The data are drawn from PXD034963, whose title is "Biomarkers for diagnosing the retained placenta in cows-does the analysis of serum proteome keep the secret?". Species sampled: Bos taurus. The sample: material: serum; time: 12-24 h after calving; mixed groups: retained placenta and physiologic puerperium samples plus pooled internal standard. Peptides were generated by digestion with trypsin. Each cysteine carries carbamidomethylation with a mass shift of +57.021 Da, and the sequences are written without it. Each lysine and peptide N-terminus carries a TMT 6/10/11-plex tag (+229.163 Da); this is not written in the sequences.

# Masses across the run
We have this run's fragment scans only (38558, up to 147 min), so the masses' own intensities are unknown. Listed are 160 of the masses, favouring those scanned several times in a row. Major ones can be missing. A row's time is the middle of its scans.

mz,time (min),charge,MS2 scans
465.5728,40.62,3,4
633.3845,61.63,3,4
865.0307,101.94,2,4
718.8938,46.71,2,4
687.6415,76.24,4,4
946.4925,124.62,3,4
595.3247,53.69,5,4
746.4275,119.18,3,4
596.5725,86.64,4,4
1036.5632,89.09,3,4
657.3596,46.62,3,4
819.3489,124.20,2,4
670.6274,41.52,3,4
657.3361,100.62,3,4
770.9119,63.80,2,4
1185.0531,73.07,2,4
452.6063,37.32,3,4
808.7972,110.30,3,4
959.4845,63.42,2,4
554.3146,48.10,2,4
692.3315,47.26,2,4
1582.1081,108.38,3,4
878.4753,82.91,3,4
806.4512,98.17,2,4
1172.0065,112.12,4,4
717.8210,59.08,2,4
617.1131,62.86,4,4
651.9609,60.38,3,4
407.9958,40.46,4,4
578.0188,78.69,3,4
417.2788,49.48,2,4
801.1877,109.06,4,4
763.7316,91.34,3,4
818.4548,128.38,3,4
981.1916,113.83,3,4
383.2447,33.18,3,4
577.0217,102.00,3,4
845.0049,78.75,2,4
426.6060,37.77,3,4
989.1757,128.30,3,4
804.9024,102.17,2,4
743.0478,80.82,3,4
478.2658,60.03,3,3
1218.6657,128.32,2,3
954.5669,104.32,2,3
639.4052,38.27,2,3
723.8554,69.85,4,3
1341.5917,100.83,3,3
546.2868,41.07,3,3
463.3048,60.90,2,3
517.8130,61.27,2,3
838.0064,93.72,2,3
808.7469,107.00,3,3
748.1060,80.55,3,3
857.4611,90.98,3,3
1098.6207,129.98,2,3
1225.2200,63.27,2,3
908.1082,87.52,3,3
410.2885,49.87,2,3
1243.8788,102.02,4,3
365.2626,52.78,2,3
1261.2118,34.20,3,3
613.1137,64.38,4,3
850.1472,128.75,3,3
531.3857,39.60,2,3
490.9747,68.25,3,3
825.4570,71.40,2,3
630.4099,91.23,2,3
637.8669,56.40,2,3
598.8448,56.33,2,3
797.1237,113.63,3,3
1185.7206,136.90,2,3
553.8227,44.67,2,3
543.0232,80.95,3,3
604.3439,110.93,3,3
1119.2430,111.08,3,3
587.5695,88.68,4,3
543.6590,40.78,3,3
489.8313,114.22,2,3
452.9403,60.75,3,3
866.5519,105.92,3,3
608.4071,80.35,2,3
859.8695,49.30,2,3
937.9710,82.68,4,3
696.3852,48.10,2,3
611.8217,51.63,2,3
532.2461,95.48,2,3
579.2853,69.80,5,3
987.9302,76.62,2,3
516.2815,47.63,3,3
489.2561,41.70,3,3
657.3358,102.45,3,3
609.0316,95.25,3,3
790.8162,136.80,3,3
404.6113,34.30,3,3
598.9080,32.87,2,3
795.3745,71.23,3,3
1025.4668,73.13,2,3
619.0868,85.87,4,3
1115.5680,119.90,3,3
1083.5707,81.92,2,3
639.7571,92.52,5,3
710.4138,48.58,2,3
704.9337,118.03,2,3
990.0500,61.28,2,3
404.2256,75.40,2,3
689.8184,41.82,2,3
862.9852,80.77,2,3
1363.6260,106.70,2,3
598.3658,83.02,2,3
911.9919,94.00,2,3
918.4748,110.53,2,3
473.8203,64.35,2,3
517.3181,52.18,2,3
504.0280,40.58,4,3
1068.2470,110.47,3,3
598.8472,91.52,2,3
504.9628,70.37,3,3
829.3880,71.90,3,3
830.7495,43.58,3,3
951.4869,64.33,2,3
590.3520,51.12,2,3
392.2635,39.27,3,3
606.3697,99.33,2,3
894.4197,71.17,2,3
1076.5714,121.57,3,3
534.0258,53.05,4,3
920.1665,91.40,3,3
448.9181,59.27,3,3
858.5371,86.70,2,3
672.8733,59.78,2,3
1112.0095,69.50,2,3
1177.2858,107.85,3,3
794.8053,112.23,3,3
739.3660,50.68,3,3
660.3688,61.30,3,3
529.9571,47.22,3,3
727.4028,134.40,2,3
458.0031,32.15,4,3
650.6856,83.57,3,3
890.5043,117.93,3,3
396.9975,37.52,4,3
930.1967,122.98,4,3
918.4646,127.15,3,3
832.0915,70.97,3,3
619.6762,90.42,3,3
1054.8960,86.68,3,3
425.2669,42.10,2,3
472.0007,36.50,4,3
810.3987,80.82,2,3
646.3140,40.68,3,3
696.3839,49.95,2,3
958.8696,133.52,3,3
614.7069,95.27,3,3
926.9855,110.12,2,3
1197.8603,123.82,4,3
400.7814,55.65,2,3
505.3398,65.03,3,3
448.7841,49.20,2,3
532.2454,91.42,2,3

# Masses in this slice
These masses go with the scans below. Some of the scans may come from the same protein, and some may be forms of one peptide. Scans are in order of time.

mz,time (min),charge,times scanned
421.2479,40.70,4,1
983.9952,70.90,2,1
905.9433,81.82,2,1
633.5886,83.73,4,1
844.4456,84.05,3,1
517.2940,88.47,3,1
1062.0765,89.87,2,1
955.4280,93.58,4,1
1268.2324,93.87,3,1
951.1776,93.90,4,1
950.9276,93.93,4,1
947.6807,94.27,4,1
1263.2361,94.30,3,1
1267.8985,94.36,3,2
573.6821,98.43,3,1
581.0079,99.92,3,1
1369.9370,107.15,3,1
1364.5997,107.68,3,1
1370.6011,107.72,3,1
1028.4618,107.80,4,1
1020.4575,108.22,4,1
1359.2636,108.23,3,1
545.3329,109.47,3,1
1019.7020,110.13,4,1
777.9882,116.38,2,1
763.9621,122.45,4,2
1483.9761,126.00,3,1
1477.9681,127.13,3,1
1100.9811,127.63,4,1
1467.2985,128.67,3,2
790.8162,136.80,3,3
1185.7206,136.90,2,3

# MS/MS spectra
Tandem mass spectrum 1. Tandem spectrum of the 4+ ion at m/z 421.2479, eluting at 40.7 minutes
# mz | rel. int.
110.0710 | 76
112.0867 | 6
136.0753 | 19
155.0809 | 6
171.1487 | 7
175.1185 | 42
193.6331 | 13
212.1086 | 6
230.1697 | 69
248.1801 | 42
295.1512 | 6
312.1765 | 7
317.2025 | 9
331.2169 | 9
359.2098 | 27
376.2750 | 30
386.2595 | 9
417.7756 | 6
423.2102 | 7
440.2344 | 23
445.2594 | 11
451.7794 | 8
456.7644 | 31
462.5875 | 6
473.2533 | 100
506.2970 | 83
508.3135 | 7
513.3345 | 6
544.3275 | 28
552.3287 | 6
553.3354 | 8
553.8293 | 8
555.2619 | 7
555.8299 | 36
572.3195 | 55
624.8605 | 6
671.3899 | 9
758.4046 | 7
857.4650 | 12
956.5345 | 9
Possible sequences:
1) ENVVVKDQHR (confident, 99%)
From: Serpin A3-1 (SERPINA3-1, Q9TTE1) (or a close relative)
Identified fragments: 110.0710 (Imm-H) | 112.0867 (Imm-R-17) | 175.1185 (y1) | 212.1086 (y3-17(2+)) | 230.1697 (tag ion) | 295.1512 (y2-17) | 312.1765 (y2) | 331.2169 (a1) | 359.2098 (b1) | 423.2102 (y3-17) | 440.2344 (y3) | 445.2594 (a2) | 456.7644 (y5(2+)) | 473.2533 (b2) | 506.2970 (y6(2+)) | 544.3275 (a3) | 555.2619 (y4) | 555.8299 (y7(2+)) | 572.3195 (b3) | 671.3899 (b4)

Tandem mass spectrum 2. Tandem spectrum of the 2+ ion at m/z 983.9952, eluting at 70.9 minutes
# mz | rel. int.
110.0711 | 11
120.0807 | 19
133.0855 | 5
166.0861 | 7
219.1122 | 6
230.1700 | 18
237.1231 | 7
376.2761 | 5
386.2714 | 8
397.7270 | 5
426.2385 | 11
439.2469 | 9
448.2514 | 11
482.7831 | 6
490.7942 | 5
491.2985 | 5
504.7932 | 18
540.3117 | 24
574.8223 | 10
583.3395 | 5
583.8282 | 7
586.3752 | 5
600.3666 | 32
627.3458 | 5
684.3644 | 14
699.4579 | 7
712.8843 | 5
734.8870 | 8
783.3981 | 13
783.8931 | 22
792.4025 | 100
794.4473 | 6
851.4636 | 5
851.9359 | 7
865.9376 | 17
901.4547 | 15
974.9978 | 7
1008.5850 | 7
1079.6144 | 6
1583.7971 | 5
Possible sequences:
1) RVDGHTLASSNTDFAF (confident, 99%)
From: Serpin A3-1 (SERPINA3-1, Q9TTE1) (or a close relative)
Identified fragments: 110.0711 (Imm-H) | 120.0807 (Imm-F) | 166.0861 (y1) | 219.1122 (y2-18) | 230.1700 (tag ion) | 237.1231 (y2) | 386.2714 (b1) | 540.3117 (b8(2+)) | 574.8223 (b9-18(2+)) | 583.3395 (b3-17) | 583.8282 (b9(2+)) | 600.3666 (b3) | 627.3458 (b10(2+)) | 684.3644 (b11(2+)) | 734.8870 (b12(2+)) | 783.3981 (b13-18(2+)) | 783.8931 (b13-17(2+)) | 792.4025 (b13(2+)) | 794.4473 (b5) | 865.9376 (b14(2+)) | 901.4547 (b15(2+)) | 974.9978 (precursor-18(2+)) | 1008.5850 (b7) | 1079.6144 (b8) | 1583.7971 (b13)

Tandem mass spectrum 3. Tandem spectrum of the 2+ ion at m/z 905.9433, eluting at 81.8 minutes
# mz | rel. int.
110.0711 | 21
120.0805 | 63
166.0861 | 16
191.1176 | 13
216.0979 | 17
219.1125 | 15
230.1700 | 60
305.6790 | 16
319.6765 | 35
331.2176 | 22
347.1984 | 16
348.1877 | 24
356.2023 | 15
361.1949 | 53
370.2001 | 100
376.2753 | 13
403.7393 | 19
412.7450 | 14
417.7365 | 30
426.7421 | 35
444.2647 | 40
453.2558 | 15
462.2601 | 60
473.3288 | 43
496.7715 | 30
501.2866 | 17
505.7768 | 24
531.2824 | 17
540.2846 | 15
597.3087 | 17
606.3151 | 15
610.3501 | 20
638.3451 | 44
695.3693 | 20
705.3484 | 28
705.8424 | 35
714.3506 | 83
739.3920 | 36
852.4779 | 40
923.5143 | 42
Relative to scan 2, the neutral mass is about 156.10 Da lighter. Recurring here: that scan's y1. Moved by the same mass, divided by the ion's charge: scan 2's b3 to 444.2647 (b2 here), b5 to 638.3451 (b4 here), b7 to 852.4779 (b6 here), b8 to 923.5143 (b7 here), b8(2+) to 462.2601 (b7(2+) here).
Possible sequences:
1) VDGHTLASSNTDFAF (confident, 99%)
From: Serpin A3-1 (SERPINA3-1, Q9TTE1) (or a close relative)
Identified fragments: 110.0711 (Imm-H) | 120.0805 (Imm-F) | 166.0861 (y1) | 216.0979 (int(NT)) | 219.1125 (y2-18) | 230.1700 (tag ion) | 444.2647 (b2) | 453.2558 (b7-18(2+)) | 462.2601 (b7(2+)) | 496.7715 (b8-18(2+)) | 501.2866 (b3) | 505.7768 (b8(2+)) | 540.2846 (b9-18(2+)) | 597.3087 (b10-18(2+)) | 606.3151 (b10(2+)) | 610.3501 (a4) | 638.3451 (b4) | 705.3484 (b12-18(2+)) | 705.8424 (b12-17(2+)) | 714.3506 (b12(2+)) | 739.3920 (b5) | 852.4779 (b6) | 923.5143 (b7)

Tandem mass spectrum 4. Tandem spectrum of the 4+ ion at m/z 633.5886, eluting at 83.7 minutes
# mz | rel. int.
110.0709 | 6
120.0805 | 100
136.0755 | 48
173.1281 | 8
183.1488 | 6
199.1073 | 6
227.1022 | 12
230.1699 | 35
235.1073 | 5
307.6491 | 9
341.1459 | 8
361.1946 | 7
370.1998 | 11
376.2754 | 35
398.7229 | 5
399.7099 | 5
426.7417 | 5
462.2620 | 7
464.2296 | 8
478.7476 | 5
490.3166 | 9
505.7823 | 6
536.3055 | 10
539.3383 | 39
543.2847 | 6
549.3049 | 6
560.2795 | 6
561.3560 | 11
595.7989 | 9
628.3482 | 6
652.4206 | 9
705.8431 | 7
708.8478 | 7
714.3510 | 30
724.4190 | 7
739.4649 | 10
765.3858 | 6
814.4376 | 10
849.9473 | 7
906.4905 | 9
Possible sequences:
1) VDGHTLASSNTDFAFSLYK (fairly confident, 90%)
From: Serpin A3-1 (SERPINA3-1, Q9TTE1) (or a close relative)
Identified fragments: 110.0709 (Imm-H) | 120.0805 (Imm-F) | 136.0755 (Imm-Y) | 230.1699 (tag ion) | 235.1073 (int(FS)) | 361.1946 (b5-18(2+)) | 370.1998 (b5(2+)) | 376.2754 (y1) | 426.7417 (b6(2+)) | 462.2620 (b7(2+)) | 539.3383 (y2) | 652.4206 (y3) | 705.8431 (b12-17(2+)) | 714.3510 (b12(2+))

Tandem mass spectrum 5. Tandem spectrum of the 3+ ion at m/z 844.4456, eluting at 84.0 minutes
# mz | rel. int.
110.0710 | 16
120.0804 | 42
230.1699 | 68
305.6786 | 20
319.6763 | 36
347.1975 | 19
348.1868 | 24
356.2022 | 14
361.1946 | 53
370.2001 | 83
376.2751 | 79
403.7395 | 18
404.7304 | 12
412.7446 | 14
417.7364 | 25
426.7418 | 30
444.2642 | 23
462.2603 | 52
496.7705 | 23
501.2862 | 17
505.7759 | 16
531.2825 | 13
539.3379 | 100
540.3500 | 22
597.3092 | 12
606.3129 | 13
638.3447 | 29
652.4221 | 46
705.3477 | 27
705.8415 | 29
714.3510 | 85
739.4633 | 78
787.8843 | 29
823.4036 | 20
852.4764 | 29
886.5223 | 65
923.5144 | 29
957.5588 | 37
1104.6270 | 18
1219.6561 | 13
The same neutral mass as scan 4, in a different charge state and at about the same time. Recurring here: scan 4's b5(2+), b6(2+), b7(2+), b12(2+), y1, y2 and y3.
Possible sequences:
1) VDGHTLASSNTDFAFSLYK (confident, 99%)
From: Serpin A3-1 (SERPINA3-1, Q9TTE1) (or a close relative)
Identified fragments: 110.0710 (Imm-H) | 120.0804 (Imm-F) | 230.1699 (tag ion) | 319.6763 (b4(2+)) | 361.1946 (b5-18(2+)) | 370.2001 (b5(2+)) | 376.2751 (y1) | 417.7364 (b6-18(2+)) | 426.7418 (b6(2+)) | 444.2642 (b2) | 462.2603 (b7(2+)) | 496.7705 (b8-18(2+)) | 501.2862 (b3) | 505.7759 (b8(2+)) | 539.3379 (y2) | 597.3092 (b10-18(2+)) | 606.3129 (b10(2+)) | 638.3447 (b4) | 652.4221 (y3) | 705.3477 (b12-18(2+)) | 705.8415 (b12-17(2+)) | 714.3510 (b12(2+)) | 787.8843 (b13(2+)) | 823.4036 (b14(2+)) | 852.4764 (b6) | 886.5223 (y5) | 923.5144 (b7) | 957.5588 (y6) | 1104.6270 (y7) | 1219.6561 (y8)

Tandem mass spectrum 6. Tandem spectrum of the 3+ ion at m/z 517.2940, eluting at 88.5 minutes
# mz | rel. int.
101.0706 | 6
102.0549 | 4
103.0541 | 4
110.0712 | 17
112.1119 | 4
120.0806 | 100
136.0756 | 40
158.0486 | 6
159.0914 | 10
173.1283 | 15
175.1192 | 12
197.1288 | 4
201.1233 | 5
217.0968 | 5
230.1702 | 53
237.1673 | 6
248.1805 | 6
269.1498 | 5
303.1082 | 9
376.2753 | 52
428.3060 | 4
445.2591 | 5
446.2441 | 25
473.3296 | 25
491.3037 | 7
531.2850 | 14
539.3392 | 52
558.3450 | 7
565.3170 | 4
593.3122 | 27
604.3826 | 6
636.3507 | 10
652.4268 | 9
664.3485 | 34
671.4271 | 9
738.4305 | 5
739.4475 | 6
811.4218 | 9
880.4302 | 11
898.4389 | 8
Compared with scan 5, the neutral mass is about 981.45 Da lighter. Shared peaks include scan 5's y1, y2 and y3.
Possible sequences:
1) TDFAFSLYK (confident, 99%)
From: Serpin A3-1 (SERPINA3-1, Q9TTE1) (or a close relative)
Identified fragments: 120.0806 (Imm-F) | 136.0756 (Imm-Y) | 173.1283 (int(SL-28)) | 201.1233 (int(SL)) | 230.1702 (tag ion) | 376.2753 (y1) | 446.2441 (b2) | 539.3392 (y2) | 565.3170 (a3) | 593.3122 (b3) | 636.3507 (a4) | 652.4268 (y3) | 664.3485 (b4) | 739.4475 (y4) | 811.4218 (b5) | 880.4302 (b6-18) | 898.4389 (b6)

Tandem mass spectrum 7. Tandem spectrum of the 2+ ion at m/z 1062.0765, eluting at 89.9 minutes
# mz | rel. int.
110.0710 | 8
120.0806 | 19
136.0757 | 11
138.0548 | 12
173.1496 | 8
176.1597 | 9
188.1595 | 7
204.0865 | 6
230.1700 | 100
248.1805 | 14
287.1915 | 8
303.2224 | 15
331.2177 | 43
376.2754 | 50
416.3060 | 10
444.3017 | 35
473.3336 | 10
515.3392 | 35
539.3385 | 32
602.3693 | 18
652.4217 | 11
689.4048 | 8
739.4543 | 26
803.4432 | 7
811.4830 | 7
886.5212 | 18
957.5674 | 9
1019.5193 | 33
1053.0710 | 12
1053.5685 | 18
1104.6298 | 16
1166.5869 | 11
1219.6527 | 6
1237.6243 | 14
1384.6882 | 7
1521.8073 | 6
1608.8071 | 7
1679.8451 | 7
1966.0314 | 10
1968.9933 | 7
Relative to scan 5, this peptide measures about 408.18 Da lighter. The peaks in common include scan 5's y1, y2, y3, y5, y6, y7 and y8. Moved by the same mass: scan 5's b6 to 444.3017 (b2 here), b7 to 515.3392 (b3 here).
Possible sequences:
1) TLASSNTDFAFSLYK (confident, 99%)
From: Serpin A3-1 (SERPINA3-1, Q9TTE1) (or a close relative)
Identified fragments: 120.0806 (Imm-F) | 136.0757 (Imm-Y) | 230.1700 (tag ion) | 303.2224 (a1) | 331.2177 (b1) | 376.2754 (y1) | 416.3060 (a2) | 444.3017 (b2) | 515.3392 (b3) | 539.3385 (y2) | 602.3693 (b4) | 652.4217 (y3) | 689.4048 (b5) | 739.4543 (y4) | 803.4432 (b6) | 886.5212 (y5) | 957.5674 (y6) | 1019.5193 (b8) | 1053.0710 (precursor-18(2+)) | 1053.5685 (precursor-17(2+)) | 1104.6298 (y7) | 1166.5869 (b9) | 1219.6527 (y8) | 1237.6243 (b10) | 1384.6882 (b11) | 1608.8071 (y12) | 1679.8451 (y13)

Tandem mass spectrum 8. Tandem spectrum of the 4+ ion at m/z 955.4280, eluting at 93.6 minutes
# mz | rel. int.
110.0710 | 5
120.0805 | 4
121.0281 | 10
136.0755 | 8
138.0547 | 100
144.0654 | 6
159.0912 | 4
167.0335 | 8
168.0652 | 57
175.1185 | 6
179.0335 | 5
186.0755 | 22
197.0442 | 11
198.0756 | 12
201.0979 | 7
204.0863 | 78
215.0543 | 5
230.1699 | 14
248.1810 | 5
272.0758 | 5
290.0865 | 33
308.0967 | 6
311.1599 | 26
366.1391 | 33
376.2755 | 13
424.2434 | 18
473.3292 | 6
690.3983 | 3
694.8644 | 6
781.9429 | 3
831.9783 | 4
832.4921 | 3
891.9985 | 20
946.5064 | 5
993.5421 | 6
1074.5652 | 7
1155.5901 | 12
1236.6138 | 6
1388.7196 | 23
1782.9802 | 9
Possible sequences: unknown

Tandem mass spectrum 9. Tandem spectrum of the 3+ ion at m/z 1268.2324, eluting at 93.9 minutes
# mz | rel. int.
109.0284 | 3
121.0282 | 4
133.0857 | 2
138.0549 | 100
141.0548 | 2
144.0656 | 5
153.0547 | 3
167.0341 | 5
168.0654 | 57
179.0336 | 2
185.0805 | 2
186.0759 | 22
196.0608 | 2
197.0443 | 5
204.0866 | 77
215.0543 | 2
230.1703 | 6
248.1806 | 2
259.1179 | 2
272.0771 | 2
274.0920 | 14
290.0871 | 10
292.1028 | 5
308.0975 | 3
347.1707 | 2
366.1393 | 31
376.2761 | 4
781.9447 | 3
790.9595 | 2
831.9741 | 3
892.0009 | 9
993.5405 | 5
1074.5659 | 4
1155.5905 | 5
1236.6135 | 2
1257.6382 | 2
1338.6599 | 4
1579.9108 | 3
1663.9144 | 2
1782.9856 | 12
Possible sequences: no confident match

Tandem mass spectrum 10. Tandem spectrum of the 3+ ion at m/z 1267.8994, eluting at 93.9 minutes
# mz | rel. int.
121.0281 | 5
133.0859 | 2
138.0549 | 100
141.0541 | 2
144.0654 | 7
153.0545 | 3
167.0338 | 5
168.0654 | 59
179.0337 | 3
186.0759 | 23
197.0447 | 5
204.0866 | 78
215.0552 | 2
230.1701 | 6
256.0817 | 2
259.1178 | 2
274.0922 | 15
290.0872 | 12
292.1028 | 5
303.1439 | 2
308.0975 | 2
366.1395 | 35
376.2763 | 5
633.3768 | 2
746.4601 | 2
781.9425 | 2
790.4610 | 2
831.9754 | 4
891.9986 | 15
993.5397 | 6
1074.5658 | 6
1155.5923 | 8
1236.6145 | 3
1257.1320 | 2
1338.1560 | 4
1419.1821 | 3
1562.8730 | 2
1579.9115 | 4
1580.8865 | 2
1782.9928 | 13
Possible sequences:
1) FN(HexNAc4Hex5NeuAc1NeuGc1)LTEIQEK via the M+1 peak (fairly confident, 90%)
From: Serpin A3-1 (SERPINA3-1, Q9TTE1) (or a close relative)
Identified fragments: 138.0549 (oxonium HexNAc fragment) | 144.0654 (oxonium HexNAc fragment) | 168.0654 (oxonium HexNAc-2H2O) | 186.0759 (oxonium HexNAc-H2O) | 204.0866 (oxonium HexNAc) | 230.1701 (tag ion) | 274.0922 (oxonium NeuAc-H2O) | 290.0872 (oxonium NeuGc-H2O) | 292.1028 (oxonium NeuAc) | 308.0975 (oxonium NeuGc) | 366.1395 (oxonium HexHexNAc) | 376.2763 (y1) | 633.3768 (y3) | 746.4601 (y4) | 790.4610 (Y0(2+)) | 891.9986 (Y1(2+)) | 993.5397 (Y2(2+)) | 1074.5658 (Y3(2+)) | 1155.5923 (Y4(2+)) | 1236.6145 (Y5(2+)) | 1579.9115 (Y0) | 1782.9928 (Y1)

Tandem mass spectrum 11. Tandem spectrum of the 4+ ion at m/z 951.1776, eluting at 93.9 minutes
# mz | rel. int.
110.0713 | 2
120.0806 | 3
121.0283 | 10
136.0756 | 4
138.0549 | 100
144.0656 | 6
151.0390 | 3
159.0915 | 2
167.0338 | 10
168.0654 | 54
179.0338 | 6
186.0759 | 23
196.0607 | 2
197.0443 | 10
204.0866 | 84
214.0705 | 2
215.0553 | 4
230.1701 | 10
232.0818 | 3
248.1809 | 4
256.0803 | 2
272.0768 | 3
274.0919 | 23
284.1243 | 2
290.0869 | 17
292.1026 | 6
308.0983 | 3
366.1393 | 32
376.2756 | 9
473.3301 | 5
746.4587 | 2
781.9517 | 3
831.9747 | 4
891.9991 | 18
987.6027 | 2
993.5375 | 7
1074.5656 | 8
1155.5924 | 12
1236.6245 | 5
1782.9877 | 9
Possible sequences:
1) FN(HexNAc4Hex5NeuAc1NeuGc1)LTEIQEK via the M+1 peak (fairly confident, 90%)
From: Serpin A3-1 (SERPINA3-1, Q9TTE1) (or a close relative)
Identified fragments: 120.0806 (Imm-F) | 138.0549 (oxonium HexNAc fragment) | 144.0656 (oxonium HexNAc fragment) | 168.0654 (oxonium HexNAc-2H2O) | 186.0759 (oxonium HexNAc-H2O) | 204.0866 (oxonium HexNAc) | 230.1701 (tag ion) | 274.0919 (oxonium NeuAc-H2O) | 290.0869 (oxonium NeuGc-H2O) | 292.1026 (oxonium NeuAc) | 308.0983 (oxonium NeuGc) | 366.1393 (oxonium HexHexNAc) | 376.2756 (y1) | 746.4587 (y4) | 891.9991 (Y1(2+)) | 993.5375 (Y2(2+)) | 1074.5656 (Y3(2+)) | 1155.5924 (Y4(2+)) | 1236.6245 (Y5(2+)) | 1782.9877 (Y1)

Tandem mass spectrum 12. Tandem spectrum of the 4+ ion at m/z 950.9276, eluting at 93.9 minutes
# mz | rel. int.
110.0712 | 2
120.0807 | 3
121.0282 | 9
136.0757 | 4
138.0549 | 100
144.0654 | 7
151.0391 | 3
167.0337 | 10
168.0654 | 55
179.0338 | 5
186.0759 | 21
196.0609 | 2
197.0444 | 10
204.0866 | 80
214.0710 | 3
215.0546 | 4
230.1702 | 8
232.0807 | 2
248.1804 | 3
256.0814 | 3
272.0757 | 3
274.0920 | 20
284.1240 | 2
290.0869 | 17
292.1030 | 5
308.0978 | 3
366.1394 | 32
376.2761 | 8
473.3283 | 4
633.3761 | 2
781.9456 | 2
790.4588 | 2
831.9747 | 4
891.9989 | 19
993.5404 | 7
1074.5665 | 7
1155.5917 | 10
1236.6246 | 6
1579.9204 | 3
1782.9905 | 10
Possible sequences:
1) FN(HexNAc4Hex5NeuAc1NeuGc1)LTEIQEK (fairly confident, 90%)
From: Serpin A3-1 (SERPINA3-1, Q9TTE1) (or a close relative)
Identified fragments: 120.0807 (Imm-F) | 138.0549 (oxonium HexNAc fragment) | 144.0654 (oxonium HexNAc fragment) | 168.0654 (oxonium HexNAc-2H2O) | 186.0759 (oxonium HexNAc-H2O) | 204.0866 (oxonium HexNAc) | 230.1702 (tag ion) | 274.0920 (oxonium NeuAc-H2O) | 290.0869 (oxonium NeuGc-H2O) | 292.1030 (oxonium NeuAc) | 308.0978 (oxonium NeuGc) | 366.1394 (oxonium HexHexNAc) | 376.2761 (y1) | 633.3761 (y3) | 790.4588 (Y0(2+)) | 891.9989 (Y1(2+)) | 993.5404 (Y2(2+)) | 1074.5665 (Y3(2+)) | 1155.5917 (Y4(2+)) | 1236.6246 (Y5(2+)) | 1579.9204 (Y0) | 1782.9905 (Y1)

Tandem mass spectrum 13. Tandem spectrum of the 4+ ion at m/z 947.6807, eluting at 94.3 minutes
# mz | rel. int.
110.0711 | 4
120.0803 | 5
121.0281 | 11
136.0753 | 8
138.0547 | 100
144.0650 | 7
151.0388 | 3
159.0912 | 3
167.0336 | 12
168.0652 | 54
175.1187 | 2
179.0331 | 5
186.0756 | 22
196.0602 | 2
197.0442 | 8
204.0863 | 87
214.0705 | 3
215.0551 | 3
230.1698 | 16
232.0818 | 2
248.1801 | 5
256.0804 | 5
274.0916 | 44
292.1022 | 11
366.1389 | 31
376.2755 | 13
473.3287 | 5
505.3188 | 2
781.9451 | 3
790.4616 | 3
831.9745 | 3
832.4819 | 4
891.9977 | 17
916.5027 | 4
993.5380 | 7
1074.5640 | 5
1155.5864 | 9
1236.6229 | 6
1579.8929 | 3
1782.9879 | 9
Possible sequences:
1) FNLTEIQEK, glycosylated (about 2206 Da of glycan, composition uncertain), taking the precursor as the M+2 isotope peak (fairly confident, 90%)
From: Serpin A3-1 (SERPINA3-1, Q9TTE1) (or a close relative)
Identified fragments: 120.0803 (Imm-F) | 138.0547 (oxonium HexNAc fragment) | 144.0650 (oxonium HexNAc fragment) | 168.0652 (oxonium HexNAc-2H2O) | 186.0756 (oxonium HexNAc-H2O) | 204.0863 (oxonium HexNAc) | 230.1698 (tag ion) | 274.0916 (oxonium NeuAc-H2O) | 292.1022 (oxonium NeuAc) | 366.1389 (oxonium HexHexNAc) | 376.2755 (y1) | 505.3188 (y2) | 790.4616 (Y0(2+)) | 891.9977 (Y1(2+)) | 993.5380 (Y2(2+)) | 1074.5640 (Y3(2+)) | 1155.5864 (Y4(2+)) | 1236.6229 (Y5(2+)) | 1579.8929 (Y0) | 1782.9879 (Y1)

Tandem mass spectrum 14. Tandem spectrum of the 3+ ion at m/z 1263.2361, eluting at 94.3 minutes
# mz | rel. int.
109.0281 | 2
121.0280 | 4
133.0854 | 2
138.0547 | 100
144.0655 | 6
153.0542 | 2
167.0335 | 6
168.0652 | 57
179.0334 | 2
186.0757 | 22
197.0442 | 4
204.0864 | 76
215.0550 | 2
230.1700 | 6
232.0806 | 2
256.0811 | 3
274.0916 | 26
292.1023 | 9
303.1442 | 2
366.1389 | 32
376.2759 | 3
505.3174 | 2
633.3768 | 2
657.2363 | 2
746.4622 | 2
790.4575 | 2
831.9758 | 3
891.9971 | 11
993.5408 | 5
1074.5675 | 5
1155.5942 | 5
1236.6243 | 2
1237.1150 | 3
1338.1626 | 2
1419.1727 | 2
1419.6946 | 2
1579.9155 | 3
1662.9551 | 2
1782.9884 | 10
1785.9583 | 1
Possible sequences:
1) FNLTEIQEK carrying about 2206 Da of N-glycan of unsettled composition, taking the precursor as the M+2 isotope peak (fairly confident, 90%)
From: Serpin A3-1 (SERPINA3-1, Q9TTE1) (or a close relative)
Identified fragments: 138.0547 (oxonium HexNAc fragment) | 144.0655 (oxonium HexNAc fragment) | 168.0652 (oxonium HexNAc-2H2O) | 186.0757 (oxonium HexNAc-H2O) | 204.0864 (oxonium HexNAc) | 230.1700 (tag ion) | 274.0916 (oxonium NeuAc-H2O) | 292.1023 (oxonium NeuAc) | 366.1389 (oxonium HexHexNAc) | 376.2759 (y1) | 505.3174 (y2) | 633.3768 (y3) | 657.2363 (oxonium HexHexNAcNeuAc) | 746.4622 (y4) | 790.4575 (Y0(2+)) | 891.9971 (Y1(2+)) | 993.5408 (Y2(2+)) | 1074.5675 (Y3(2+)) | 1155.5942 (Y4(2+)) | 1236.6243 (Y5(2+)) | 1579.9155 (Y0) | 1782.9884 (Y1)

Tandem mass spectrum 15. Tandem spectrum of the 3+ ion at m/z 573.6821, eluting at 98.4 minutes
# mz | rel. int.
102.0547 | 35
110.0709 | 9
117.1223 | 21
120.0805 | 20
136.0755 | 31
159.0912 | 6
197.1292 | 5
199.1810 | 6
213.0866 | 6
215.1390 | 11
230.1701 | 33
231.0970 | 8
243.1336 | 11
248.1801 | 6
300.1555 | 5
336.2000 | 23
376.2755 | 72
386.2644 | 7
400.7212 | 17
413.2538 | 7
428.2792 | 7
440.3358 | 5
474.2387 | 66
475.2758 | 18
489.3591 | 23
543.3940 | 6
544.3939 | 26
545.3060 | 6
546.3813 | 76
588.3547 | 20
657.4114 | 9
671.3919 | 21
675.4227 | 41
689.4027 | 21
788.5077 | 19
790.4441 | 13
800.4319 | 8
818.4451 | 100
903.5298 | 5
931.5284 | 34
Possible sequences:
1) GSTLTEILEGLK (confident, 99%)
From: Serpin A3-1 (SERPINA3-1, Q9TTE1) (or a close relative)
Identified fragments: 102.0547 (Imm-E) | 197.1292 (int(TL-18)) | 213.0866 (int(TE-18)) | 215.1390 (int(TL)) | 230.1701 (tag ion) | 231.0970 (int(TE)) | 243.1336 (int(EI)) | 300.1555 (int(LEG)) | 376.2755 (y1) | 475.2758 (b3) | 489.3591 (y2) | 546.3813 (y3) | 588.3547 (b4) | 657.4114 (y4-18) | 671.3919 (b5-18) | 675.4227 (y4) | 689.4027 (b5) | 788.5077 (y5) | 800.4319 (b6-18) | 818.4451 (b6) | 903.5298 (a7) | 931.5284 (b7)

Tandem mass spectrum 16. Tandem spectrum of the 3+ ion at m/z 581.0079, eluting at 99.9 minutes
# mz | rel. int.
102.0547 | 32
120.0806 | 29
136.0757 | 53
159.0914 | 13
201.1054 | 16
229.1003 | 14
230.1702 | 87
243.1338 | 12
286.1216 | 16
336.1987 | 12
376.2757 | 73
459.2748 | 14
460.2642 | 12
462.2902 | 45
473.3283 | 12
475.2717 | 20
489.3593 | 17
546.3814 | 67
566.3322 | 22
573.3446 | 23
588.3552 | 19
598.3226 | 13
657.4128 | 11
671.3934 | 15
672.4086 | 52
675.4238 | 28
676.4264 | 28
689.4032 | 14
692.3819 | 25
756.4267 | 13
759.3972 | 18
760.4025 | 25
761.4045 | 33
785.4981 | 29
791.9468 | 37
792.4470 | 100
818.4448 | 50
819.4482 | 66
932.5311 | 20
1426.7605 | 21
Compared with scan 15, this peptide measures about 21.98 Da heavier. The peaks in common include scan 15's b3, b4, b5, b6, y1, y2 and y3.
Possible sequences:
1) GSTLTEILEGLK, carrying a sodium ion in place of a proton (+21.982 Da) at an undetermined site (fairly confident, 90%)
From: Serpin A3-1 (SERPINA3-1, Q9TTE1) (or a close relative)
Identified fragments: 102.0547 (Imm-E) | 230.1702 (tag ion) | 376.2757 (y1) | 462.2902 (y6(2+)) | 475.2717 (b3) | 489.3593 (y2) | 546.3814 (y3) | 588.3552 (b4) | 671.3934 (b5-18) | 689.4032 (b5) | 818.4448 (b6)

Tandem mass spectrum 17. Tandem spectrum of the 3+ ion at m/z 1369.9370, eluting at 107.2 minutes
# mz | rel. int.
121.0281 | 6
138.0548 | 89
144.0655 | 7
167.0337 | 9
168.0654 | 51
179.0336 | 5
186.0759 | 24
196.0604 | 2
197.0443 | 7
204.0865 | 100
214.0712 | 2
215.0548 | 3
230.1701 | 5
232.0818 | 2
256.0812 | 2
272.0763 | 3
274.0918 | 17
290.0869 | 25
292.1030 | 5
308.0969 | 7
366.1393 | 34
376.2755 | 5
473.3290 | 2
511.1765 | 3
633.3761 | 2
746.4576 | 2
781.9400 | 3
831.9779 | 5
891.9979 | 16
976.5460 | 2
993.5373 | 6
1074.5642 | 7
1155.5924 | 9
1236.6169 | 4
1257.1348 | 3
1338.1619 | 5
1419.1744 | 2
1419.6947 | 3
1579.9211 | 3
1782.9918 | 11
Possible sequences:
1) FNLTEIQEK plus an N-glycan near 2528 Da; its composition is open (fairly confident, 90%)
From: Serpin A3-1 (SERPINA3-1, Q9TTE1) (or a close relative)
Identified fragments: 138.0548 (oxonium HexNAc fragment) | 144.0655 (oxonium HexNAc fragment) | 168.0654 (oxonium HexNAc-2H2O) | 186.0759 (oxonium HexNAc-H2O) | 204.0865 (oxonium HexNAc) | 230.1701 (tag ion) | 274.0918 (oxonium NeuAc-H2O) | 290.0869 (oxonium NeuGc-H2O) | 292.1030 (oxonium NeuAc) | 308.0969 (oxonium NeuGc) | 366.1393 (oxonium HexHexNAc) | 376.2755 (y1) | 633.3761 (y3) | 746.4576 (y4) | 891.9979 (Y1(2+)) | 976.5460 (y6) | 993.5373 (Y2(2+)) | 1074.5642 (Y3(2+)) | 1155.5924 (Y4(2+)) | 1236.6169 (Y5(2+)) | 1579.9211 (Y0) | 1782.9918 (Y1)

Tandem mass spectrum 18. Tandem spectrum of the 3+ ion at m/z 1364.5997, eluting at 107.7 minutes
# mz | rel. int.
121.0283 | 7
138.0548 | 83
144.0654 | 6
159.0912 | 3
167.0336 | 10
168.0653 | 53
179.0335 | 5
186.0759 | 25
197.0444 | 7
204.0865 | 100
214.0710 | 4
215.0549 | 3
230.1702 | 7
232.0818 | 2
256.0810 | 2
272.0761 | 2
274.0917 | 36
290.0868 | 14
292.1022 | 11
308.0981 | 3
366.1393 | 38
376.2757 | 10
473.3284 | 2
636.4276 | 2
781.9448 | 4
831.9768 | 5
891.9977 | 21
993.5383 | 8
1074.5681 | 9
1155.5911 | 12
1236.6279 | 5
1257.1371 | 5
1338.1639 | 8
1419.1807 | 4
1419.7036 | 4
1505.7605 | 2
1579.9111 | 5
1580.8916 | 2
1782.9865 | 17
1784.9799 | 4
Possible sequences: unknown

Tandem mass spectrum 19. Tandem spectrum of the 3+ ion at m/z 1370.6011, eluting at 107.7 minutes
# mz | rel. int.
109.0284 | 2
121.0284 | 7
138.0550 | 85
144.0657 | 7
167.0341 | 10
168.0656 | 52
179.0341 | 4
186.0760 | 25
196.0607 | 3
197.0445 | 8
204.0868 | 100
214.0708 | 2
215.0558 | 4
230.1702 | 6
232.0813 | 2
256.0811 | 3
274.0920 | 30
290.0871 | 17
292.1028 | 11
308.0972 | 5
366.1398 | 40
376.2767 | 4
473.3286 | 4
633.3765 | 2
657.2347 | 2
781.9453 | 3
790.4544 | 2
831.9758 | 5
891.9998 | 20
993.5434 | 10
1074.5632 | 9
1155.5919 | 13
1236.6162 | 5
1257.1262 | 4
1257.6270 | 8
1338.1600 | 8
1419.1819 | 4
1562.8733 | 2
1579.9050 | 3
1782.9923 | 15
Possible sequences:
1) FN(HexNAc4Hex5NeuAc1NeuGc2)LTEIQEK via the M+2 peak (fairly confident, 90%)
From: Serpin A3-1 (SERPINA3-1, Q9TTE1) (or a close relative)
Identified fragments: 138.0550 (oxonium HexNAc fragment) | 144.0657 (oxonium HexNAc fragment) | 168.0656 (oxonium HexNAc-2H2O) | 186.0760 (oxonium HexNAc-H2O) | 204.0868 (oxonium HexNAc) | 230.1702 (tag ion) | 274.0920 (oxonium NeuAc-H2O) | 290.0871 (oxonium NeuGc-H2O) | 292.1028 (oxonium NeuAc) | 308.0972 (oxonium NeuGc) | 366.1398 (oxonium HexHexNAc) | 376.2767 (y1) | 633.3765 (y3) | 657.2347 (oxonium HexHexNAcNeuAc) | 790.4544 (Y0(2+)) | 891.9998 (Y1(2+)) | 993.5434 (Y2(2+)) | 1074.5632 (Y3(2+)) | 1155.5919 (Y4(2+)) | 1236.6162 (Y5(2+)) | 1579.9050 (Y0) | 1782.9923 (Y1)

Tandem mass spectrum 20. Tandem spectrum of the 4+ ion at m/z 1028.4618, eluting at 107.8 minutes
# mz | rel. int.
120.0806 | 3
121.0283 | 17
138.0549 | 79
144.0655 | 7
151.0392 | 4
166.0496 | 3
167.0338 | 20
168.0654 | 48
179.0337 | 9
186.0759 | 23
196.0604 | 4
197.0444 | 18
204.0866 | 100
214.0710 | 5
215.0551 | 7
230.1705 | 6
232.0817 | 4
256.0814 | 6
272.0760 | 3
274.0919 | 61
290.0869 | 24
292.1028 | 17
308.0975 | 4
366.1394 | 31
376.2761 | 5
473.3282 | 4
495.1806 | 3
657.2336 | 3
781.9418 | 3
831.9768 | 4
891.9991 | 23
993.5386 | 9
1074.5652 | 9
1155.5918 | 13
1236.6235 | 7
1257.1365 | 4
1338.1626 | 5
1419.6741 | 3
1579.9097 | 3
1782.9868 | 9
Possible sequences: none found

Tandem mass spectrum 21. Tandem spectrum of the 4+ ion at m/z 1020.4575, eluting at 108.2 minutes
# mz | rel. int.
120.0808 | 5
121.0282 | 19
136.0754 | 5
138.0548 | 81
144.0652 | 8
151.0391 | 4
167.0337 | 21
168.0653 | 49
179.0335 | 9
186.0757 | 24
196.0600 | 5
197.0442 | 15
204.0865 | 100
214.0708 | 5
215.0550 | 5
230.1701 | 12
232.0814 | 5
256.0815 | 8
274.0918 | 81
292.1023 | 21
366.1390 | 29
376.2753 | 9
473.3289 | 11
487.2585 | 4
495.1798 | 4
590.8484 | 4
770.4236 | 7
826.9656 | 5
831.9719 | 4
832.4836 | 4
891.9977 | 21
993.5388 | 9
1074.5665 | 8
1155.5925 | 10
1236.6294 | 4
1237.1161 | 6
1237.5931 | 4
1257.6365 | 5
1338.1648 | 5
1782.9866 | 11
Possible sequences: none found

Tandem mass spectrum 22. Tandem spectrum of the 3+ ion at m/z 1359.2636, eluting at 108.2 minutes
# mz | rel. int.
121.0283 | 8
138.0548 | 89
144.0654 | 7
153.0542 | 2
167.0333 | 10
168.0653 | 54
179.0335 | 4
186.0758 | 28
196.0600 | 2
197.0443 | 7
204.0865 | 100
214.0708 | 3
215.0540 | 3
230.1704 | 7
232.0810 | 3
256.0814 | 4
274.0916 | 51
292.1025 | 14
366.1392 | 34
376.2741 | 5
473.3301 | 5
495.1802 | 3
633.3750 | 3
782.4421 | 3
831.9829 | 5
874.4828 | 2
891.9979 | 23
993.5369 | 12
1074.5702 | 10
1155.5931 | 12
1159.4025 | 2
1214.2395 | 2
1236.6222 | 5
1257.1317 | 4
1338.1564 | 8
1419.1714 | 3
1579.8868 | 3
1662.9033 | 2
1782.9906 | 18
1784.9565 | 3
Possible sequences:
1) FN(HexNAc4Hex5NeuAc3)LTEIQEK (fairly confident, 90%)
From: Serpin A3-1 (SERPINA3-1, Q9TTE1) (or a close relative)
Identified fragments: 138.0548 (oxonium HexNAc fragment) | 144.0654 (oxonium HexNAc fragment) | 168.0653 (oxonium HexNAc-2H2O) | 186.0758 (oxonium HexNAc-H2O) | 204.0865 (oxonium HexNAc) | 230.1704 (tag ion) | 274.0916 (oxonium NeuAc-H2O) | 292.1025 (oxonium NeuAc) | 366.1392 (oxonium HexHexNAc) | 376.2741 (y1) | 633.3750 (y3) | 891.9979 (Y1(2+)) | 993.5369 (Y2(2+)) | 1074.5702 (Y3(2+)) | 1155.5931 (Y4(2+)) | 1236.6222 (Y5(2+)) | 1579.8868 (Y0) | 1782.9906 (Y1)

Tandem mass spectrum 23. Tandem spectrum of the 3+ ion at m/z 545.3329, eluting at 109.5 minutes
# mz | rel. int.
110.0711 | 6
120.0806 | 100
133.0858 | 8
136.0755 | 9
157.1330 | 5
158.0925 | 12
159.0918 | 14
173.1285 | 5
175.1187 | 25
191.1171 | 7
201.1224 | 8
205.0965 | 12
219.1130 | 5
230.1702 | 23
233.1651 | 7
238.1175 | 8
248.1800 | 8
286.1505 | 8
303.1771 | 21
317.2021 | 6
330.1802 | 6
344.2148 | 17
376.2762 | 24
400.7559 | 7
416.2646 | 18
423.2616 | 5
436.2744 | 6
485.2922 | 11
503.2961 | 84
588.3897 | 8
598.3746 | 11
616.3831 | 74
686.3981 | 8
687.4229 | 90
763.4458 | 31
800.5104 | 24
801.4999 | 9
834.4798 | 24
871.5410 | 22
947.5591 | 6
Possible sequences:
1) SVSIALAFLSLGAR (confident, 98%)
From: Serpin A3-1 (SERPINA3-1, Q9TTE1) (or a close relative)
Identified fragments: 120.0806 (Imm-F) | 158.0925 (y1-17) | 173.1285 (int(SI-28)) | 175.1187 (y1) | 191.1171 (int(AF-28)) | 201.1224 (int(SI)) | 219.1130 (int(AF)) | 230.1702 (tag ion) | 286.1505 (y3-17) | 303.1771 (y3) | 317.2021 (b1) | 416.2646 (b2) | 485.2922 (b3-18) | 503.2961 (b3) | 588.3897 (a4) | 598.3746 (b4-18) | 616.3831 (b4) | 687.4229 (b5) | 763.4458 (y7) | 800.5104 (b6) | 834.4798 (y8) | 871.5410 (b7) | 947.5591 (y9)

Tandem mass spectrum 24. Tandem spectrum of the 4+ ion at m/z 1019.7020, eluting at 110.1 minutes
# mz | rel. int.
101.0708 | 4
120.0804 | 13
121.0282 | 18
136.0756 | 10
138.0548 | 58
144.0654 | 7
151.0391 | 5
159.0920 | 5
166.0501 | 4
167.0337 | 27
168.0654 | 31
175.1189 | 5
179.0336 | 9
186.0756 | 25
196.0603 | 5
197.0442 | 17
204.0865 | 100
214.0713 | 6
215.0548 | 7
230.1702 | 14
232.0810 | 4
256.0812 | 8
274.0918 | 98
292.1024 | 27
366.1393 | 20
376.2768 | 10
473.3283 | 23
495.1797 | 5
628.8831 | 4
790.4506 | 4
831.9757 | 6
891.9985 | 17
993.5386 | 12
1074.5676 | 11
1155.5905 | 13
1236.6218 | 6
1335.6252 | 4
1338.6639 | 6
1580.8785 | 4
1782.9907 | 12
Possible sequences: none found

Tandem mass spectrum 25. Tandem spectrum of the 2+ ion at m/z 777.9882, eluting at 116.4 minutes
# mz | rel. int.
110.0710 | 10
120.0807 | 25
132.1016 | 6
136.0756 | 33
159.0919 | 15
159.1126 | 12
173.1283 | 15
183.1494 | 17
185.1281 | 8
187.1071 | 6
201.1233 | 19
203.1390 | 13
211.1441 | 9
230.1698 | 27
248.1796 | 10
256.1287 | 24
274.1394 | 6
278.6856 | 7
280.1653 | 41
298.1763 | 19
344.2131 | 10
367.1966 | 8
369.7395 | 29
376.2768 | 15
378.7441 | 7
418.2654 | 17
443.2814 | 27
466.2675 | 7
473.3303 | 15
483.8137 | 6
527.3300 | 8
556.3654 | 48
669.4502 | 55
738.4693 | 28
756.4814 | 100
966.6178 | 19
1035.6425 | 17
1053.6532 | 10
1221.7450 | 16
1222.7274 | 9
Possible sequences:
1) NVILSPLSVSIAL (confident, 99%)
From: Serpin A3-1 (SERPINA3-1, Q9TTE1) (or a close relative)
Identified fragments: 132.1016 (y1) | 159.1126 (int(SV-28)) | 173.1283 (int(LS-28)) | 183.1494 (int(PL-28)) | 185.1281 (y2-18) | 187.1071 (int(SV)) | 201.1233 (int(LS)) | 203.1390 (y2) | 211.1441 (int(PL)) | 230.1698 (tag ion) | 256.1287 (int(SVS-18)) | 274.1394 (int(SVS)) | 280.1653 (int(LSP-18)) | 298.1763 (int(LSP)) | 344.2131 (b1) | 443.2814 (b2) | 556.3654 (b3) | 669.4502 (b4) | 738.4693 (b5-18) | 756.4814 (b5) | 966.6178 (b7) | 1035.6425 (b8-18) | 1053.6532 (b8) | 1221.7450 (b10-18) | 1222.7274 (b10-17)

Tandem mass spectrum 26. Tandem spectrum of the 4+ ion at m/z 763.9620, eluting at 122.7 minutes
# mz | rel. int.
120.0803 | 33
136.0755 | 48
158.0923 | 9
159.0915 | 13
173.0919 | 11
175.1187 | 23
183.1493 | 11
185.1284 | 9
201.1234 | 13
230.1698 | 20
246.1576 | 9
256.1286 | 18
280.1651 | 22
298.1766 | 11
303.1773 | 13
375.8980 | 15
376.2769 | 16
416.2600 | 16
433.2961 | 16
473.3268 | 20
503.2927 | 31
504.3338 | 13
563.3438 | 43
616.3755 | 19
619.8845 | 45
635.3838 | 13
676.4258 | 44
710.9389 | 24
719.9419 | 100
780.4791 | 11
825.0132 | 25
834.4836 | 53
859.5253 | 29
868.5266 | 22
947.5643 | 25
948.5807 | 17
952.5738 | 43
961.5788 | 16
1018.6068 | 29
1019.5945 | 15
Against scan 23, this peptide measures about 1418.84 Da heavier. Shared peaks include that scan's y1, y3, y8 and y9.
Possible sequences:
1) NPNKNVILSPLSVSIALAFLSLGAR (confident, 99%)
From: Serpin A3-1 (SERPINA3-1, Q9TTE1) (or a close relative)
Identified fragments: 120.0803 (Imm-F) | 158.0923 (y1-17) | 175.1187 (y1) | 185.1284 (int(IA)) | 201.1234 (int(LS)) | 230.1698 (tag ion) | 246.1576 (y2) | 280.1651 (int(LSP-18)) | 298.1766 (int(LSP)) | 303.1773 (y3) | 416.2600 (y4) | 503.2927 (y5) | 563.3438 (b6(2+)) | 616.3755 (y6) | 619.8845 (b7(2+)) | 676.4258 (b8(2+)) | 710.9389 (b9-18(2+)) | 719.9419 (b9(2+)) | 825.0132 (b11(2+)) | 834.4836 (y8) | 859.5253 (b12-18(2+)) | 868.5266 (b12(2+)) | 947.5643 (y9) | 952.5738 (b14-18(2+)) | 961.5788 (b14(2+)) | 1018.6068 (y10)

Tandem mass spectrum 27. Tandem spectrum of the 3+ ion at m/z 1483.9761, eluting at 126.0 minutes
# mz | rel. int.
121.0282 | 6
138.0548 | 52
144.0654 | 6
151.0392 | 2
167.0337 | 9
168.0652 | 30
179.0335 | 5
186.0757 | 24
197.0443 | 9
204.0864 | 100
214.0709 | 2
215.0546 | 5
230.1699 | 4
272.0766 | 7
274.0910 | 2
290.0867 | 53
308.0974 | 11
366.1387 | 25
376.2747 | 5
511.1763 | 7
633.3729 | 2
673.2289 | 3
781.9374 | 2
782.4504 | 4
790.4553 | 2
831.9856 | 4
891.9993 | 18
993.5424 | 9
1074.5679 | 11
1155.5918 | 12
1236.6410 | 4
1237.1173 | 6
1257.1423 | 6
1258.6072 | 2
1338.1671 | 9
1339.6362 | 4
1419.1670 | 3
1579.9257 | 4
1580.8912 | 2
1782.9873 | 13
Possible sequences:
1) FNLTEIQEK with an N-glycan of about 2868 Da, composition not settled, taking the precursor as the M+2 isotope peak (fairly confident, 90%)
From: Serpin A3-1 (SERPINA3-1, Q9TTE1) (or a close relative)
Identified fragments: 138.0548 (oxonium HexNAc fragment) | 144.0654 (oxonium HexNAc fragment) | 168.0652 (oxonium HexNAc-2H2O) | 186.0757 (oxonium HexNAc-H2O) | 204.0864 (oxonium HexNAc) | 230.1699 (tag ion) | 290.0867 (oxonium NeuGc-H2O) | 308.0974 (oxonium NeuGc) | 366.1387 (oxonium HexHexNAc) | 376.2747 (y1) | 633.3729 (y3) | 790.4553 (Y0(2+)) | 891.9993 (Y1(2+)) | 993.5424 (Y2(2+)) | 1074.5679 (Y3(2+)) | 1155.5918 (Y4(2+)) | 1236.6410 (Y5(2+)) | 1579.9257 (Y0) | 1782.9873 (Y1)

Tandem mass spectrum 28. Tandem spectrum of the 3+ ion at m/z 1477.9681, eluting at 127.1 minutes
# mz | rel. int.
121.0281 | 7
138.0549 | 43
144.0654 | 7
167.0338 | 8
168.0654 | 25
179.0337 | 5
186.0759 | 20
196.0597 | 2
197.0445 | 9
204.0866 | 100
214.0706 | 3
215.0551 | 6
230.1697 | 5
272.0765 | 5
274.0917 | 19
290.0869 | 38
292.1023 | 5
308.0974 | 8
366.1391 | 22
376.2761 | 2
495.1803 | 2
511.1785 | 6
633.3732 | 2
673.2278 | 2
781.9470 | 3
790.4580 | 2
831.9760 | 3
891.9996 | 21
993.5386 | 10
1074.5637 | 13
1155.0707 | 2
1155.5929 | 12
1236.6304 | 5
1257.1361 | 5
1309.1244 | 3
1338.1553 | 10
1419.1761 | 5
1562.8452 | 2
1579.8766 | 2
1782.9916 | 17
Possible sequences:
1) FN(HexNAc4Hex7NeuAc1NeuGc2)LTEIQEK (fairly confident, 90%)
From: Serpin A3-1 (SERPINA3-1, Q9TTE1) (or a close relative)
Identified fragments: 138.0549 (oxonium HexNAc fragment) | 144.0654 (oxonium HexNAc fragment) | 168.0654 (oxonium HexNAc-2H2O) | 186.0759 (oxonium HexNAc-H2O) | 204.0866 (oxonium HexNAc) | 230.1697 (tag ion) | 274.0917 (oxonium NeuAc-H2O) | 290.0869 (oxonium NeuGc-H2O) | 292.1023 (oxonium NeuAc) | 308.0974 (oxonium NeuGc) | 366.1391 (oxonium HexHexNAc) | 376.2761 (y1) | 633.3732 (y3) | 790.4580 (Y0(2+)) | 891.9996 (Y1(2+)) | 993.5386 (Y2(2+)) | 1074.5637 (Y3(2+)) | 1155.5929 (Y4(2+)) | 1236.6304 (Y5(2+)) | 1782.9916 (Y1)

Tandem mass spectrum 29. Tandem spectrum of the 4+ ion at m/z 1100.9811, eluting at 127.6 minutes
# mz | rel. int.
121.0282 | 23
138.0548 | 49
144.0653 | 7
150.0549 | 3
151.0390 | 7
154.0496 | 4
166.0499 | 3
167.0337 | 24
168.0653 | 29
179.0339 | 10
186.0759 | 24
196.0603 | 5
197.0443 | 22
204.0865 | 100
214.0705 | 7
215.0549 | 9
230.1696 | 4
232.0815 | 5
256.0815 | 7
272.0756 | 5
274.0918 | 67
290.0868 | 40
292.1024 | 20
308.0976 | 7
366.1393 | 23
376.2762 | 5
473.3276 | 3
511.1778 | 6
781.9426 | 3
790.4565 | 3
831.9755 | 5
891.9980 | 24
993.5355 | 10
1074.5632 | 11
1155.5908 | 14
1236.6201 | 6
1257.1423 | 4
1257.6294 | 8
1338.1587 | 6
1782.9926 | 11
Possible sequences: unassigned

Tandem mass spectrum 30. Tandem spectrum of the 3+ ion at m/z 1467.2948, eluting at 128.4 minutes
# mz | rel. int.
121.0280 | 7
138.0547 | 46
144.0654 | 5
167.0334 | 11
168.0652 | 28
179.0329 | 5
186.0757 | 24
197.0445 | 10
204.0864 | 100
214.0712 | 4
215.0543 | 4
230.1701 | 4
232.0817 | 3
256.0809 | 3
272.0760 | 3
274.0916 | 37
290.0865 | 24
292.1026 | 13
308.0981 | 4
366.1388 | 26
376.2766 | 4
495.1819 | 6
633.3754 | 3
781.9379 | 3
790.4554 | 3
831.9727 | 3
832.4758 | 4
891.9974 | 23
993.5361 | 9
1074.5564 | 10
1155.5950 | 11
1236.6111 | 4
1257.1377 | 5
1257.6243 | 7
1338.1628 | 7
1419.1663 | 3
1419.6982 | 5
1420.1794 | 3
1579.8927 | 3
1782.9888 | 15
Possible sequences:
1) FNLTEIQEK with an N-glycan of about 2820 Da, composition not settled (fairly confident, 90%)
From: Serpin A3-1 (SERPINA3-1, Q9TTE1) (or a close relative)
Identified fragments: 138.0547 (oxonium HexNAc fragment) | 144.0654 (oxonium HexNAc fragment) | 168.0652 (oxonium HexNAc-2H2O) | 186.0757 (oxonium HexNAc-H2O) | 204.0864 (oxonium HexNAc) | 230.1701 (tag ion) | 274.0916 (oxonium NeuAc-H2O) | 292.1026 (oxonium NeuAc) | 366.1388 (oxonium HexHexNAc) | 376.2766 (y1) | 633.3754 (y3) | 790.4554 (Y0(2+)) | 891.9974 (Y1(2+)) | 993.5361 (Y2(2+)) | 1074.5564 (Y3(2+)) | 1155.5950 (Y4(2+)) | 1236.6111 (Y5(2+)) | 1579.8927 (Y0) | 1782.9888 (Y1)

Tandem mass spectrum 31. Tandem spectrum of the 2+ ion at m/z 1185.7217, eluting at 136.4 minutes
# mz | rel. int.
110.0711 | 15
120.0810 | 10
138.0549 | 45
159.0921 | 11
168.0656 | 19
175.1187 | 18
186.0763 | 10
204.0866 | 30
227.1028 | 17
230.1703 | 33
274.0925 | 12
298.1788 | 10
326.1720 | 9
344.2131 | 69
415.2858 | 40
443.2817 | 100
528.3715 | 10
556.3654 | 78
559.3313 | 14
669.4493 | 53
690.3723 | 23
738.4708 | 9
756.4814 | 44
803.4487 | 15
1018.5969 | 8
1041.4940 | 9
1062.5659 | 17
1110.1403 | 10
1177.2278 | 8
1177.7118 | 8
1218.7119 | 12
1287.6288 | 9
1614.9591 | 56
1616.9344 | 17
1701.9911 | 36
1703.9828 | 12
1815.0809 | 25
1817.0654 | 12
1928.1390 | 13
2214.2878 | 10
Against scan 25, this peptide measures about 815.47 Da heavier. Shared peaks include scan 25's b1, b2, b3, b4 and b5. Shifted by that mass: scan 25's y2 to 1018.5969 (y10 here).
Possible sequences:
1) NVILSPLSVSIALAFLSLGAR (fairly confident, 90%)
From: Serpin A3-1 (SERPINA3-1, Q9TTE1) (or a close relative)
Identified fragments: 120.0810 (Imm-F) | 175.1187 (y1) | 230.1703 (tag ion) | 298.1788 (int(LSP)) | 344.2131 (b1) | 415.2858 (a2) | 443.2817 (b2) | 528.3715 (a3) | 556.3654 (b3) | 669.4493 (b4) | 738.4708 (b5-18) | 756.4814 (b5) | 1018.5969 (y10) | 1218.7119 (y12) | 1614.9591 (y16) | 1701.9911 (y17) | 1815.0809 (y18)

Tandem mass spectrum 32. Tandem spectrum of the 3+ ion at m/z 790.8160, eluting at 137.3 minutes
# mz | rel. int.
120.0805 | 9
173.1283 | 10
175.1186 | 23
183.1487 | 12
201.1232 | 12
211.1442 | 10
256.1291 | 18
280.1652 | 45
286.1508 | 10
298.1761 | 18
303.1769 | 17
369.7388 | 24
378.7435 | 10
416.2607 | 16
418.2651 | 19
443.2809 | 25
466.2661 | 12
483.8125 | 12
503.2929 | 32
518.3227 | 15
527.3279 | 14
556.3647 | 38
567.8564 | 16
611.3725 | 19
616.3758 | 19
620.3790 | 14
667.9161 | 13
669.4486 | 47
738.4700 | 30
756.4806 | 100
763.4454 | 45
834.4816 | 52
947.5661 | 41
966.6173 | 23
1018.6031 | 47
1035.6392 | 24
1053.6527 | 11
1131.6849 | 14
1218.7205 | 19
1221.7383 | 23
Same neutral mass as scan 31, at another charge. Shared peaks include scan 31's b2, b3, b4, b5, y1, y10 and y12.
Possible sequences:
1) NVILSPLSVSIALAFLSLGAR (confident, 99%)
From: Serpin A3-1 (SERPINA3-1, Q9TTE1) (or a close relative)
Identified fragments: 120.0805 (Imm-F) | 173.1283 (int(LS-28)) | 175.1186 (y1) | 183.1487 (int(PL-28)) | 201.1232 (int(LS)) | 211.1442 (int(PL)) | 280.1652 (int(LSP-18)) | 286.1508 (y3-17) | 298.1761 (int(LSP)) | 303.1769 (y3) | 416.2607 (y4) | 443.2809 (b2) | 503.2929 (y5) | 556.3647 (b3) | 616.3758 (y6) | 669.4486 (b4) | 738.4700 (b5-18) | 756.4806 (b5) | 763.4454 (y7) | 834.4816 (y8) | 947.5661 (y9) | 966.6173 (b7) | 1018.6031 (y10) | 1035.6392 (b8-18) | 1053.6527 (b8) | 1131.6849 (y11) | 1218.7205 (y12) | 1221.7383 (b10-18)

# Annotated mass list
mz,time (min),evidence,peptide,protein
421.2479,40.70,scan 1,ENVVVKDQHR,SERPINA3-1 (or a close relative)
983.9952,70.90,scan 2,RVDGHTLASSNTDFAF,SERPINA3-1 (or a close relative)
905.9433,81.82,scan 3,VDGHTLASSNTDFAF,SERPINA3-1 (or a close relative)
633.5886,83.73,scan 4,VDGHTLASSNTDFAFSLYK,SERPINA3-1 (or a close relative)
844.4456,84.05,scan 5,VDGHTLASSNTDFAFSLYK,SERPINA3-1 (or a close relative)
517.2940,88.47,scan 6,TDFAFSLYK,SERPINA3-1 (or a close relative)
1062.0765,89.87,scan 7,TLASSNTDFAFSLYK,SERPINA3-1 (or a close relative)
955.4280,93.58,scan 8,not assigned,-
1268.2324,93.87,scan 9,not assigned,-
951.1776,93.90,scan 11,FN(HexNAc4Hex5NeuAc1NeuGc1)LTEIQEK via the M+1 peak,SERPINA3-1 (or a close relative)
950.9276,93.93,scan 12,FN(HexNAc4Hex5NeuAc1NeuGc1)LTEIQEK,SERPINA3-1 (or a close relative)
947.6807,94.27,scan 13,"FNLTEIQEK carrying about 2206 Da of N-glycan of unsettled composition, taking the precursor as the M+2 isotope peak",SERPINA3-1 (or a close relative)
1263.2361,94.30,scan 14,"FNLTEIQEK, glycosylated (about 2206 Da of glycan, composition uncertain), taking the precursor as the M+2 isotope peak",SERPINA3-1 (or a close relative)
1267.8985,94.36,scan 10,FN(HexNAc4Hex5NeuAc1NeuGc1)LTEIQEK via the M+1 peak,SERPINA3-1 (or a close relative)
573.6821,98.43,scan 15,GSTLTEILEGLK,SERPINA3-1 (or a close relative)
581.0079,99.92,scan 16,GSTLTEILEGLK + a sodium ion in place of a proton (+21.982 Da) (site open),SERPINA3-1 (or a close relative)
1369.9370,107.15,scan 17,FNLTEIQEK carrying about 2528 Da of N-glycan of unsettled composition,SERPINA3-1 (or a close relative)
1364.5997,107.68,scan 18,not assigned,-
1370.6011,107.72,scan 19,FN(HexNAc4Hex5NeuAc1NeuGc2)LTEIQEK via the M+2 peak,SERPINA3-1 (or a close relative)
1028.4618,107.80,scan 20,not assigned,-
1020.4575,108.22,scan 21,not assigned,-
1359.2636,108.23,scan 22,FN(HexNAc4Hex5NeuAc3)LTEIQEK,SERPINA3-1 (or a close relative)
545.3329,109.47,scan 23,SVSIALAFLSLGAR,SERPINA3-1 (or a close relative)
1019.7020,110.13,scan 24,not assigned,-
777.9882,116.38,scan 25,NVILSPLSVSIAL,SERPINA3-1 (or a close relative)
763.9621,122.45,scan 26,NPNKNVILSPLSVSIALAFLSLGAR,SERPINA3-1 (or a close relative)
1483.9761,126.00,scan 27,"FNLTEIQEK carrying about 2868 Da of N-glycan of unsettled composition, taking the precursor as the M+2 isotope peak",SERPINA3-1 (or a close relative)
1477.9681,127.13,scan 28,FN(HexNAc4Hex7NeuAc1NeuGc2)LTEIQEK,SERPINA3-1 (or a close relative)
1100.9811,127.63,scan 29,not assigned,-
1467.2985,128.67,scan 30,FNLTEIQEK carrying about 2820 Da of N-glycan of unsettled composition,SERPINA3-1 (or a close relative)
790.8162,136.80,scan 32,NVILSPLSVSIALAFLSLGAR,SERPINA3-1 (or a close relative)
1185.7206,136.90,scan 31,NVILSPLSVSIALAFLSLGAR,SERPINA3-1 (or a close relative)

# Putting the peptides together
- Scans 1, 2, 3, 4, 5, 6, 7, 10, 11, 12, 13, 14, 15, 16, 17, 19, 22, 23, 25, 26, 27, 28, 30, 31 and 32: 12 peptides of Serpin A3-1 (SERPINA3-1, Q9TTE1). These scans cover residues 27-56 and 62-107 of its 411 residues. Each could also come from a close relative.